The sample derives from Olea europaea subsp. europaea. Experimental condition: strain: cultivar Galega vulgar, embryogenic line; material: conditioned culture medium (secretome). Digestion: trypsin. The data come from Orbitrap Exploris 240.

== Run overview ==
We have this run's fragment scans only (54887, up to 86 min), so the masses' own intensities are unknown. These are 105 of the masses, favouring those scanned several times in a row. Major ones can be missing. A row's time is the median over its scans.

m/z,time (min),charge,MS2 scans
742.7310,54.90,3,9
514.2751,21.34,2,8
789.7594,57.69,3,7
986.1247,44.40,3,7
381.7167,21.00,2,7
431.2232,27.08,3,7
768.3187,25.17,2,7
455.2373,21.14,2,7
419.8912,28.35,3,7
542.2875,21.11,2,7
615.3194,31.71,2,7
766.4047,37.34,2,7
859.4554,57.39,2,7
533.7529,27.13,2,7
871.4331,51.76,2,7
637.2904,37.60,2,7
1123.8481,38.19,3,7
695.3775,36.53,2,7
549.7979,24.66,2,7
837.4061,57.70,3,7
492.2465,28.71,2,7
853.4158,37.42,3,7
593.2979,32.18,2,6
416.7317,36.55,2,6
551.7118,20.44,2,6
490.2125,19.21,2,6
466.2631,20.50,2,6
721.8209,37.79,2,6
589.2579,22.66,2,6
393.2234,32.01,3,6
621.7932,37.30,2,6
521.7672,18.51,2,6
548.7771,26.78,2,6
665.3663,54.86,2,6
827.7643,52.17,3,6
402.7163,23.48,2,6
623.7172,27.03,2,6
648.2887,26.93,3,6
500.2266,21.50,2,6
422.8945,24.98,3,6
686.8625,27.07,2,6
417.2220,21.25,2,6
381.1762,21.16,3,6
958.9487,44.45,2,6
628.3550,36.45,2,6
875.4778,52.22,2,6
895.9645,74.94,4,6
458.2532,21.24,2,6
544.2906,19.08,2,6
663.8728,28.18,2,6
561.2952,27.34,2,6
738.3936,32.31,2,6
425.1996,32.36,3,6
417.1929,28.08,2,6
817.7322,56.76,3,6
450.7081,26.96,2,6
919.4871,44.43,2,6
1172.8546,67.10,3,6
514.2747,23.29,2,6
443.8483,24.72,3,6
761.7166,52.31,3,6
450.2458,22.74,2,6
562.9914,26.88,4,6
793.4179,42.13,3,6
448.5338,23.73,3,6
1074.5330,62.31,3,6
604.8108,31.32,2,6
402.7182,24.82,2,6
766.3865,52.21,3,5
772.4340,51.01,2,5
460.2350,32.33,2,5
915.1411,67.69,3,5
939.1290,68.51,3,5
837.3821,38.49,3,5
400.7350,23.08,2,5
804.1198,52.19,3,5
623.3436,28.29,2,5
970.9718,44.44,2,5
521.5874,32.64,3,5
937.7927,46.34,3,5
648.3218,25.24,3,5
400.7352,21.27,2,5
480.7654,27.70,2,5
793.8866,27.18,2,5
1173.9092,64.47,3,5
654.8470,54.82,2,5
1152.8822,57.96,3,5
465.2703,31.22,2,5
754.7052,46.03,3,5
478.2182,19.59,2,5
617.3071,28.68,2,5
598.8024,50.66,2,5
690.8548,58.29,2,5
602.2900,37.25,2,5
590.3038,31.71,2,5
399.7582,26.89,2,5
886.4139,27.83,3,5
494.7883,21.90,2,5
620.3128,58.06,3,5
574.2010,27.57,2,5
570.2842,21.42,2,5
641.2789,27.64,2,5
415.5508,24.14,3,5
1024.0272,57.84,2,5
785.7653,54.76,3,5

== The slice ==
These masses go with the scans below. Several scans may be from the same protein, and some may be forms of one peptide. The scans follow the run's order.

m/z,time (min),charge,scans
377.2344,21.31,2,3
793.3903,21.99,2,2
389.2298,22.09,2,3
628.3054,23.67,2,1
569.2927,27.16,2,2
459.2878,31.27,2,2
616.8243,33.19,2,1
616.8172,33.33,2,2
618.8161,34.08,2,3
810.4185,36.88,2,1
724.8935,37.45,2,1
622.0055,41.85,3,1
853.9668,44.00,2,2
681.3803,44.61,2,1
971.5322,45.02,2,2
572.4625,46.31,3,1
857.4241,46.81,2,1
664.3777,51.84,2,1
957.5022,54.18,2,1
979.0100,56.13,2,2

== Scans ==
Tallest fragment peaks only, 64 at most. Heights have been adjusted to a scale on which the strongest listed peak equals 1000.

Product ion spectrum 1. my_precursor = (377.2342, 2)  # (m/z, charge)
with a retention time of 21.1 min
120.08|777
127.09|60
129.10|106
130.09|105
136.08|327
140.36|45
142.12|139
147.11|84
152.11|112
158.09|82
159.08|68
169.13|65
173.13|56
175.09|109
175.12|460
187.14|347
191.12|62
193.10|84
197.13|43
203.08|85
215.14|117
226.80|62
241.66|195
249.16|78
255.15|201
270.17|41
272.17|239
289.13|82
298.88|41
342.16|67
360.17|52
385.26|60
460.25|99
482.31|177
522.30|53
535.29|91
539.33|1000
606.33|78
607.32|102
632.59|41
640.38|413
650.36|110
Fragment annotation:
y1 +R	175.12
y2 +P	272.17
y3 +I	385.26
y4 +P	482.31
y4(2+)	241.66
y5 +G	539.33
y5(2+)	270.17
y6 +T	640.38
b2 +LT	215.14
y1-NH3	158.09
y2-NH3	255.15
y5-NH3	522.30
b2-H2O	197.13
a2	187.14
int TG	159.08
Candidate sequences:
- LTGPIPR - high

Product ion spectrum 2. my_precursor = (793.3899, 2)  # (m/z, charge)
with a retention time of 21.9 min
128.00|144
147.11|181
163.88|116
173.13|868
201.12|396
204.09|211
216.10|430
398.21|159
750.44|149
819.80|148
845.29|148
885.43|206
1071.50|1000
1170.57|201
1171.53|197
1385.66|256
Fragment annotation:
y1 +K	147.11
y8	885.43
y10 +GE	1071.50
y11 +V	1170.57
y13 +TN	1385.66
b2 +TV	201.12
b4-H2O	398.21
a2	173.13
int TN	216.10
Candidate sequences:
- TVTNVGESNSSYTVK - high

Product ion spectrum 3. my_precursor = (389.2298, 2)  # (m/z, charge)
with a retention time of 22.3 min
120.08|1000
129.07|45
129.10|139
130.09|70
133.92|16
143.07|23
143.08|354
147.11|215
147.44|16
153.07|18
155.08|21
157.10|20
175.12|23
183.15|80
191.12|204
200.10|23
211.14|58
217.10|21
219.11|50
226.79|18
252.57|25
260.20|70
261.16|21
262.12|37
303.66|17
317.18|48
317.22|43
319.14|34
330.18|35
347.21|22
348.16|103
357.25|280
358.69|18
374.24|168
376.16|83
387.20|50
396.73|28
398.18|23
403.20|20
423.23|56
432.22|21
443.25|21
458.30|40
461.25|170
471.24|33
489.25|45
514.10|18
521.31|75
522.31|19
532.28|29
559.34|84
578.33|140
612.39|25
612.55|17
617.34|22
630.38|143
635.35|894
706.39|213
Fragment annotation:
y1 +K	147.11
y2 +L	260.20
y3 +P	357.25
y4 +T	458.30
y5 +T	559.34
y6 +A	630.38
b2 +FA	219.11
y1-H2O	129.10
y1-NH3	130.09
b4-H2O	403.20
a2	191.12
Imm-F	120.08
Candidate sequences:
- FATTPLK - high
Apparently also in the isolation window: AAGGFGGIK (2+), giving b2 143.08, b3 200.10, y3 317.22, y4 374.24, y5 521.31, y6 578.33, y7 635.35, y8 706.39

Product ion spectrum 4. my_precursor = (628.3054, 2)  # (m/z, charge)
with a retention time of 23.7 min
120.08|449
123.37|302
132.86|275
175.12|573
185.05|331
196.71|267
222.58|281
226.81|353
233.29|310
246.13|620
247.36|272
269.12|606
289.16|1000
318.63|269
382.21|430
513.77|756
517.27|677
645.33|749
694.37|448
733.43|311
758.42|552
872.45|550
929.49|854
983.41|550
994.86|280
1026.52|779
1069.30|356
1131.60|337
Fragment annotation:
y1 +R	175.12
y2 +N	289.16
y4 +ID	517.27
y5 +Q	645.33
y6 +L	758.42
y7 +N	872.45
y8 +G	929.49
y9 +P	1026.52
y9(2+)	513.77
int NPG	269.12
int PGNL	382.21
Candidate sequences:
- DNPGNLQIDNR - very high

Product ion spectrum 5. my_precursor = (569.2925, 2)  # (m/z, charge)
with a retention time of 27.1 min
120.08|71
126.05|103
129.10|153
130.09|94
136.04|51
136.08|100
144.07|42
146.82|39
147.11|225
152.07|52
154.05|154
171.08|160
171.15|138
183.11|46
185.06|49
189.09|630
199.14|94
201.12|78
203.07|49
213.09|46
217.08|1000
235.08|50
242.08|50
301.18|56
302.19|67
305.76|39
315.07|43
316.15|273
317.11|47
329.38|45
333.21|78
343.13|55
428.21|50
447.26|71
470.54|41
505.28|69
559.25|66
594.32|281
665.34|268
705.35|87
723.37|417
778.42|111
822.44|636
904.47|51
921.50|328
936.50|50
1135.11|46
Fragment annotation:
y1 +K	147.11
y3 +SV	333.21
y4 +N	447.26
y5 +F	594.32
y6 +E	723.37
y7 +V	822.44
y8 +V	921.50
b2 +SE	217.08
b3 +V	316.15
y1-H2O	129.10
y1-NH3	130.09
y6-H2O	705.35
y8-NH3	904.47
a2	189.09
int VV-CO	171.15
int VV	199.14
Imm-F	120.08
Candidate sequences:
- SEVVEFNSVK - very high

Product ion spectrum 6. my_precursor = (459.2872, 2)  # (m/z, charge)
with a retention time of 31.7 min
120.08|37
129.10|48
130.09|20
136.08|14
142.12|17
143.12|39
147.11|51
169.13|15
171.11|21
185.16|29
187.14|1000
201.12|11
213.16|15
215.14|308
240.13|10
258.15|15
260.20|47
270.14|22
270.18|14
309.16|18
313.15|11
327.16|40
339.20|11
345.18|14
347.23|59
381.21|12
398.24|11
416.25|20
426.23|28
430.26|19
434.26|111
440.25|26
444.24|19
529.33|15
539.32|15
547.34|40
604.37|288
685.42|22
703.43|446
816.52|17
Fragment annotation:
y1 +K	147.11
y2 +L	260.20
y3 +S	347.23
y4 +S	434.26
y5 +I	547.34
y6 +G	604.37
y7 +V	703.43
y8 +L	816.52
b2 +TL	215.14
y1-H2O	129.10
y1-NH3	130.09
y4-H2O	416.25
y5-H2O	529.33
y7-H2O	685.42
a2	187.14
int GI-CO	143.12
int GI	171.11
int LV-CO	185.16
int IS	201.12
int LV	213.16
int GIS-H2O	240.13
int GIS	258.15
int LVG	270.18
int GISS	345.18
Candidate sequences:
- TLVGISSLK - very high

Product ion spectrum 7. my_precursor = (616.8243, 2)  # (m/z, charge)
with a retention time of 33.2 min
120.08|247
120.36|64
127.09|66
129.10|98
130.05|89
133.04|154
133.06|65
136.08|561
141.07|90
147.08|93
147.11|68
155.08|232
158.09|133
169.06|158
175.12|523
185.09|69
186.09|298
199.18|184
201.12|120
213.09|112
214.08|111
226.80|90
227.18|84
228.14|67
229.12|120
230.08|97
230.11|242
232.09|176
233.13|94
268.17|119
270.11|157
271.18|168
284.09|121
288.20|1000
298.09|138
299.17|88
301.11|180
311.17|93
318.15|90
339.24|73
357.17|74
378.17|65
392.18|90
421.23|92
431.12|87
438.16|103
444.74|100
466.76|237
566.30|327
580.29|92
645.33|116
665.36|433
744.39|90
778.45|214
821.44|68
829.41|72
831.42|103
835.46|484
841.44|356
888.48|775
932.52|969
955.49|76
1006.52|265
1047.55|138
Fragment annotation:
y1 +R	175.12
y2 +I	288.20
y4 +YD	566.30
y5 +V	665.36
y6 +L	778.45
y7 +G	835.46
y8 +P	932.52
y8(2+)	466.76
y9 +D	1047.55
b2 +AN	186.09
b3 +D	301.11
y2-NH3	271.18
b2-NH3	169.06
b3-NH3	284.09
b5-NH3	438.16
a2	158.09
int PG-CO	127.09
int PG	155.08
int DP-CO	185.09
int DI-CO	201.12
int DP	213.09
int DI	229.12
int ND	230.08
int PGL	268.17
int DPG	270.11
int YDI	392.18
Imm-Y	136.08
Candidate sequences:
- ANDPGLVYDIR - high

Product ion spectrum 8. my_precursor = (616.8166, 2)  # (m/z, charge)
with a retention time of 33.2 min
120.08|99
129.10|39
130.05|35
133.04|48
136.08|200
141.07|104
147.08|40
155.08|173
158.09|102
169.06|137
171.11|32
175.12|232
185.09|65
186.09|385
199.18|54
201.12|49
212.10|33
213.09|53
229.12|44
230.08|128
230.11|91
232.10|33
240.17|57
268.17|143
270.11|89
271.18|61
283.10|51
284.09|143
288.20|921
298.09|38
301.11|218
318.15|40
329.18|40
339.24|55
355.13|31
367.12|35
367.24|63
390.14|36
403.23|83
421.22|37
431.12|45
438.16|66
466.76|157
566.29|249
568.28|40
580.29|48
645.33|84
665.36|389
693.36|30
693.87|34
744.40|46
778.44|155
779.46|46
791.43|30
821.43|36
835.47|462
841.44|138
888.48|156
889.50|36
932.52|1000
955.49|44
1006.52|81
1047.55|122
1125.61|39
The same precursor as scan 7 and at about the same time. Shared peaks include that scan's y2, y4, y5, y6, y7, y8, y8(2+) and y9.
Fragment annotation:
y1 +R	175.12
y2 +I	288.20
y3 +D	403.23
y4 +Y	566.29
y5 +V	665.36
y6 +L	778.44
y7 +G	835.47
y8 +P	932.52
y8(2+)	466.76
y9 +D	1047.55
b2 +AN	186.09
b3 +D	301.11
b6 +PGL	568.28
y2-NH3	271.18
b2-NH3	169.06
b3-H2O	283.10
b3-NH3	284.09
b5-NH3	438.16
a2	158.09
int PG	155.08
int GL	171.11
int DP-CO	185.09
int DI-CO	201.12
int DP	213.09
int DI	229.12
int ND	230.08
int PGL	268.17
int DPG	270.11
int PGLV	367.24
Imm-Y	136.08
Candidate sequences:
- ANDPGLVYDIR - very high

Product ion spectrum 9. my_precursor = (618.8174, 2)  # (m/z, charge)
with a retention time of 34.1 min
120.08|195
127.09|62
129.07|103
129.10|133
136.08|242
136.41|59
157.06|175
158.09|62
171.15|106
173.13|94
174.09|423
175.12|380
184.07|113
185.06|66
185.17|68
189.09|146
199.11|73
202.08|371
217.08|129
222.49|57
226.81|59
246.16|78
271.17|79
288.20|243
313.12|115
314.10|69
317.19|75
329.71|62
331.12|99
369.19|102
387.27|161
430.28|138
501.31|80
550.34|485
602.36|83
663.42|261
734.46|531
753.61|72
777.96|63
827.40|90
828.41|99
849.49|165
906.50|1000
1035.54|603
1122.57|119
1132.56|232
Fragment annotation:
y1 +R	175.12
y2 +L	288.20
y3 +V	387.27
y4 +Y	550.34
y5 +L	663.42
y6 +A	734.46
y7 +D	849.49
y8 +G	906.50
y9 +E	1035.54
y10 +S	1122.57
b2 +NS	202.08
b3 +E	331.12
y1-NH3	158.09
y2-NH3	271.17
b2-H2O	184.07
b2-NH3	185.06
b3-H2O	313.12
b3-NH3	314.10
a2	174.09
int SE-CO	189.09
int SE	217.08
Imm-Y	136.08
Candidate sequences:
- NSEGDALYVLR - very high

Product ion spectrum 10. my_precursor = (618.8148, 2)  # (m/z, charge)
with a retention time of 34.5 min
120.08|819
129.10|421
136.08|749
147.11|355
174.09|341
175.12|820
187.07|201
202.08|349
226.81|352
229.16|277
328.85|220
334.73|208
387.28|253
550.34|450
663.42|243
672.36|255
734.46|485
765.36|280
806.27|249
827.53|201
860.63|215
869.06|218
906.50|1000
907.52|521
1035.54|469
The same precursor as scan 9 and at about the same time. Recurring here: scan 9's b2, y1, y3, y4, y5, y6, y8 and y9.
Fragment annotation:
y1 +R	175.12
y3 +VL	387.28
y4 +Y	550.34
y5 +L	663.42
y6 +A	734.46
y8 +GD	906.50
y9 +E	1035.54
b2 +NS	202.08
a2	174.09
int EG	187.07
Imm-Y	136.08
Candidate sequences:
- NSEGDALYVLR - very high

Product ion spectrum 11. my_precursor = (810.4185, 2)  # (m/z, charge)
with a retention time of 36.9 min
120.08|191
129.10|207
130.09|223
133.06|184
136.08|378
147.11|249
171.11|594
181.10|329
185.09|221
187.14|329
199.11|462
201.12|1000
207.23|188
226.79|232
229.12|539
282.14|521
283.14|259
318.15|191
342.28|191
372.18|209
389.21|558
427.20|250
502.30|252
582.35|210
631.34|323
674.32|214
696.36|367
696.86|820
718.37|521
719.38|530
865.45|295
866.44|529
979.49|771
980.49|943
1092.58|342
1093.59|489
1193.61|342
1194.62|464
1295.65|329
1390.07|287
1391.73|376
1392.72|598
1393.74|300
Fragment annotation:
y1 +K	147.11
y3 +NQ	389.21
y4 +L	502.30
y5 +E	631.34
y6 +S	718.37
y7 +F	865.45
y8 +N	979.49
y9 +L	1092.58
y10 +T	1193.61
y12 +PT	1391.73
y12(2+)	696.36
b2 +VE	229.12
y1-H2O	129.10
y1-NH3	130.09
y3-NH3	372.18
a2	201.12
Imm-F	120.08
y8 13C	980.49
y10 13C	1194.62
Candidate sequences:
- VEPTTLNFSELNQK - very high

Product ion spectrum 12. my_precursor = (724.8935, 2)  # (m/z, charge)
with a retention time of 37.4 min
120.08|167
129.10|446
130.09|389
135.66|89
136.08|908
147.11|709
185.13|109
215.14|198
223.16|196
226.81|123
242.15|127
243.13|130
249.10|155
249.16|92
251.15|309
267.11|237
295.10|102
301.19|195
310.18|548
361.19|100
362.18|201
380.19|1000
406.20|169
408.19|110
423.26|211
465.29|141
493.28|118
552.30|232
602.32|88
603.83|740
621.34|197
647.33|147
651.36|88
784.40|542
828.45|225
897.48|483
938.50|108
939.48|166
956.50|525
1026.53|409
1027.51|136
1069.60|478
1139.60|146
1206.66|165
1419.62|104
Fragment annotation:
y1 +K	147.11
y2 +Y	310.18
y3 +L	423.26
y4 +E	552.30
y6 +YL	828.45
y7 +Q	956.50
y8 +L	1069.60
y9 +H	1206.66
y9(2+)	603.83
b2 +LE	243.13
b3 +H	380.19
b4 +L	493.28
b5 +Q	621.34
b6 +Y	784.40
b7 +L	897.48
b8 +E	1026.53
b9 +L	1139.60
y1-H2O	129.10
y1-NH3	130.09
y7-H2O	938.50
y7-NH3	939.48
b3-H2O	362.18
a2	215.14
a4	465.29
int HL-CO	223.16
int LQ	242.15
int EH-H2O	249.10
int HL	251.15
int EH	267.11
int YLE	406.20
Imm-Y	136.08
Candidate sequences:
- LEHLQYLELYK - very high

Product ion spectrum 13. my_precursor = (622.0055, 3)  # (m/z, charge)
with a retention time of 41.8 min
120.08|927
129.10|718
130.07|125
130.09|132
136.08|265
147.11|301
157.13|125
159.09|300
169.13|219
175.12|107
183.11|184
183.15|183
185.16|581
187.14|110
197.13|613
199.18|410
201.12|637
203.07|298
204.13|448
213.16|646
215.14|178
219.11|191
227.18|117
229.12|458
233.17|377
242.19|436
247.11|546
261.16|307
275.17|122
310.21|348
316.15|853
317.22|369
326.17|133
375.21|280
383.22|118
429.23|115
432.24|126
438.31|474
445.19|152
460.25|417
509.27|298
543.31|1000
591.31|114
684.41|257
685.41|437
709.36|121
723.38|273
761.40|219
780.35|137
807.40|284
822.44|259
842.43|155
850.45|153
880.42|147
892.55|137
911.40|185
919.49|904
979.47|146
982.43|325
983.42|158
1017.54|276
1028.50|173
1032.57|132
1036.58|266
Fragment annotation:
y1 +K	147.11
y2 +G	204.13
y3 +L	317.22
y5 +PE	543.31
y10	1036.58
y15(2+)	761.40
b2 +LD	229.12
y1-H2O	129.10
y1-NH3	130.09
y4-NH3	429.23
a2	201.12
int LVP	310.21
int VPE	326.17
Candidate sequences:
- LDLGNSNLSGHLVPELGK isolated at M+1 - high

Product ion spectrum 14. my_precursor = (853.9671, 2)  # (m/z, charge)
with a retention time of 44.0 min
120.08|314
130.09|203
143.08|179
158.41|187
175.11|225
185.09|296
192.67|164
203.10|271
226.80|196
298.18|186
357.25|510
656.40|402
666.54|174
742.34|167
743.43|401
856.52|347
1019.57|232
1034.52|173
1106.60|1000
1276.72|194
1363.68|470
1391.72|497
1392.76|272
Fragment annotation:
y3 +PLK	357.25
y6 +PTT	656.40
y7 +S	743.43
y8 +L	856.52
y9 +Y	1019.57
y10 +S	1106.60
y12 +GI	1276.72
y13 +N[Deamidated]	1391.72
b2 +TT	203.10
y1-NH3	130.09
b2-H2O	185.09
b3-H2O	298.18
b10-NH3	1034.52
a2	175.11
Candidate sequences:
- TTLN[Deamidated]GISYLSPTTPLK - high

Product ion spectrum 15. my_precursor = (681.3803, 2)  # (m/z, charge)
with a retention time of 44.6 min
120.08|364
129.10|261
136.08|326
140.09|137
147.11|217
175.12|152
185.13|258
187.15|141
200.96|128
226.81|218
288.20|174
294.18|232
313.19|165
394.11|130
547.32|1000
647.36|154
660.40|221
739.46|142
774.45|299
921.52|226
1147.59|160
Fragment annotation:
y1 +K	147.11
y2 +F	294.18
y5 +PGV	547.32
y6 +I	660.40
y7 +N	774.45
y8 +F	921.52
b2 +LA	185.13
b3 +Q	313.19
y1-H2O	129.10
Imm-F	120.08
Candidate sequences:
- LAQQFNIPGVFK - very high

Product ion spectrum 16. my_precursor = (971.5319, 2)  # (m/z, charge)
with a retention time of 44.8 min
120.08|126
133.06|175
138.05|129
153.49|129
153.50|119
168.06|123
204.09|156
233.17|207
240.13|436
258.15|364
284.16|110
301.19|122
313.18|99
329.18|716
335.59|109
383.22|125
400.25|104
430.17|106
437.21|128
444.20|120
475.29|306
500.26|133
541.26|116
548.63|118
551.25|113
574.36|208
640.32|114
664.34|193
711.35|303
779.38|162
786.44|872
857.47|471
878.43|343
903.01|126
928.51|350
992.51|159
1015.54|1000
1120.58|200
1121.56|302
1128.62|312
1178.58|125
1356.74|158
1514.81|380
Fragment annotation:
y4	475.29
y5 +V	574.36
y7 +PD	786.44
y8 +A	857.47
y9 +A	928.51
y10 +S	1015.54
y11 +I	1128.62
y13 +DL	1356.74
y15 +GT	1514.81
b3 +ASV	258.15
b4 +A	329.18
b3-H2O	240.13
a4	301.19
Candidate sequences:
- ASVAVGTDLISAAPDVSLQK - very high

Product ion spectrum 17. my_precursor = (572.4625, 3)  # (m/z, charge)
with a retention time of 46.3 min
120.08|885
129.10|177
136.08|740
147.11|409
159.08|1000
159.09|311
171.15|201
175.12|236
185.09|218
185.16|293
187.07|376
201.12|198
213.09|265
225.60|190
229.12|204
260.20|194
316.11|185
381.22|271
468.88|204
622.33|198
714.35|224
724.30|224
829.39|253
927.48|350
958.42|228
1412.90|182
Fragment annotation: none made
Candidate sequences: unknown

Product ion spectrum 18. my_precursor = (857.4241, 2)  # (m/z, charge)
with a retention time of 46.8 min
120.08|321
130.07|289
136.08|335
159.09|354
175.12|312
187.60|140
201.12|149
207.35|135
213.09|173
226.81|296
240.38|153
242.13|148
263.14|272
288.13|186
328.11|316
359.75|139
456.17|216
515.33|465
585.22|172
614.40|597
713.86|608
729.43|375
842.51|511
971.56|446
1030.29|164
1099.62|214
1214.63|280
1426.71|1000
Fragment annotation:
y1 +R	175.12
y5	515.33
y6 +V	614.40
y7 +D	729.43
y8 +L	842.51
y9 +E	971.56
y10 +Q	1099.62
y11 +D	1214.63
y13 +PD	1426.71
y13(2+)	713.86
b2 +WT	288.13
int PD	213.09
int PDD	328.11
int PDDQ	456.17
int PDDQE	585.22
Imm-W	159.09
Candidate sequences:
- WTPDDQELDVGIGLR - very high

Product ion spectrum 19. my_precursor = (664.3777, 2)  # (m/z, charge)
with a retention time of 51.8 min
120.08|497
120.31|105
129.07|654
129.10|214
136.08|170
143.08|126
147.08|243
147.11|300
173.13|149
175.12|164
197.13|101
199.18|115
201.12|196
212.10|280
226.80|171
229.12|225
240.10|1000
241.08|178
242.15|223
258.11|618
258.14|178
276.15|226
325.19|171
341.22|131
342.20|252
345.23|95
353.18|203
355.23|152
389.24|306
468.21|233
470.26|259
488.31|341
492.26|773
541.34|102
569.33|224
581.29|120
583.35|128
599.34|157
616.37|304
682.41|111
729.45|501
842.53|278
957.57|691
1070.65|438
Fragment annotation:
y1 +K	147.11
y2 +E	276.15
y3 +L	389.24
y4 +V	488.31
y5 +Q	616.37
y6 +L	729.45
y7 +L	842.53
y8 +D	957.57
y9 +I	1070.65
b2 +EQ	258.11
y1-H2O	129.10
y2-H2O	258.14
y5-NH3	599.34
b2-H2O	240.10
b2-NH3	241.08
b3-H2O	353.18
b4-H2O	468.21
b5-H2O	581.29
int ID-CO	201.12
int ID	229.12
int QI	242.15
int IDL	342.20
int LLQ	355.23
int QIDL	470.26
Candidate sequences:
- EQIDLLQVLEK - very high

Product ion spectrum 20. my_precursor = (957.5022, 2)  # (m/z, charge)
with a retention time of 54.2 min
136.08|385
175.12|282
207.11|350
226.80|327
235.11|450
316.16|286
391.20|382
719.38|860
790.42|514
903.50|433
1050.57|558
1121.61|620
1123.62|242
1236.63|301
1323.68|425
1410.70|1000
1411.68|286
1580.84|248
Fragment annotation:
y1 +R	175.12
y6	719.38
y7 +A	790.42
y8 +L	903.50
y9 +F	1050.57
y10 +A	1121.61
y11 +D	1236.63
y12 +S	1323.68
y13 +S	1410.70
y15 +GI	1580.84
b2 +SF	235.11
b4 +VG	391.20
b3-H2O	316.16
a2	207.11
Candidate sequences:
- SFVGISSDAFLAPQFTAR - high

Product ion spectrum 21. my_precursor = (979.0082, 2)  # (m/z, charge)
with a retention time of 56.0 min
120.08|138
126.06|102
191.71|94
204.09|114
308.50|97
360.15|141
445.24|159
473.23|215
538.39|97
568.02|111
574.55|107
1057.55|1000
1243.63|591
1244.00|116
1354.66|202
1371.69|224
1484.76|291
Fragment annotation:
y9	1057.55
y10 +W	1243.63
y11 +Q	1371.69
y12 +L	1484.76
b4	360.15
b5 +I	473.23
y11-NH3	1354.66
Candidate sequences:
- TGSNILQWPVSEVEELR - high

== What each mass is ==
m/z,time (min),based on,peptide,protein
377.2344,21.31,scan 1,LTGPIPR,Leucine-rich repeat 1-like (A0A8S0TVX9)
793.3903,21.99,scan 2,TVTNVGESNSSYTVK,Subtilisin-like protease (A0A8S0TDP1)
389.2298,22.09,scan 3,FATTPLK,glutaredoxin-dependent peroxiredoxin (A0A8S0SUU7)
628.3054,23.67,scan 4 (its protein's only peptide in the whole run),DNPGNLQIDNR,Beta-glucosidase 11-like isoform X2 (A0A8S0QNH0) (rests on one peptide)
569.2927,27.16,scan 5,SEVVEFNSVK,beta-fructofuranosidase (A0A8S0PQK6)
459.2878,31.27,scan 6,TLVGISSLK,Leucine-rich repeat 1-like (A0A8S0TVX9)
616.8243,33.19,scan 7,ANDPGLVYDIR,Subtilisin-like protease (A0A8S0TDP1)
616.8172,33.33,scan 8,ANDPGLVYDIR,Subtilisin-like protease (A0A8S0TDP1)
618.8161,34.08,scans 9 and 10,NSEGDALYVLR,Leucine-rich repeat 1-like (A0A8S0TVX9)
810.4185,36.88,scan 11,VEPTTLNFSELNQK,Subtilisin-like protease (A0A8S0TDP1)
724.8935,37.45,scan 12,LEHLQYLELYK,Leucine-rich repeat 1-like (A0A8S0TVX9)
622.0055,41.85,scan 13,LDLGNSNLSGHLVPELGK isolated at M+1,Leucine-rich repeat 1-like (A0A8S0TVX9)
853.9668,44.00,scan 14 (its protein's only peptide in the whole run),TTLN[Deamidated]GISYLSPTTPLK,Monocopper oxidase SKU5 (A0A8S0T8Q5) (rests on one peptide)
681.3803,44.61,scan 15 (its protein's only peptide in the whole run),LAQQFNIPGVFK,Monocopper oxidase SKU5 (A0A8S0T8Q5) (rests on one peptide)
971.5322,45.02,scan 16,ASVAVGTDLISAAPDVSLQK,glutaredoxin-dependent peroxiredoxin (A0A8S0SUU7)
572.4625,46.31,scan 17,unknown,-
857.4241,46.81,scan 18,WTPDDQELDVGIGLR,beta-fructofuranosidase (A0A8S0PQK6)
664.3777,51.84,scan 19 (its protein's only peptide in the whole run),EQIDLLQVLEK,Extracellular ribonuclease LE-like (A0A8S0UF84) (rests on one peptide)
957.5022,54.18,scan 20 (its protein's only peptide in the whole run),SFVGISSDAFLAPQFTAR,PAR1 protein (A0A8S0UV42) (rests on one peptide)
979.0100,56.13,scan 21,TGSNILQWPVSEVEELR,-

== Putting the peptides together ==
- Scans 1, 6, 9, 10, 12 and 13: 5 peptides of Leucine-rich repeat 1-like (OLEA9_A053241, A0A8S0TVX9). These scans cover residues 27-37, 74-102 and 153-168 of its 217 residues.
- Scans 2, 7, 8 and 11: 3 peptides of Subtilisin-like protease (OLEA9_A053508, A0A8S0TDP1). These scans cover residues 597-607, 667-681 and 692-705 of its 746 residues.
- Scans 3 and 16: 2 peptides of glutaredoxin-dependent peroxiredoxin (OLEA9_A090435, A0A8S0SUU7). These scans cover residues 27-46 and 58-64 of its 204 residues.
- Scans 5 and 18: 2 peptides of beta-fructofuranosidase (OLEA9_A120854, A0A8S0PQK6). These scans cover residues 371-385 and 458-467 of its 657 residues.
- Scans 14 and 15: 2 peptides of Monocopper oxidase SKU5 (OLEA9_A000026, A0A8S0T8Q5). These scans cover residues 388-415 of its 594 residues.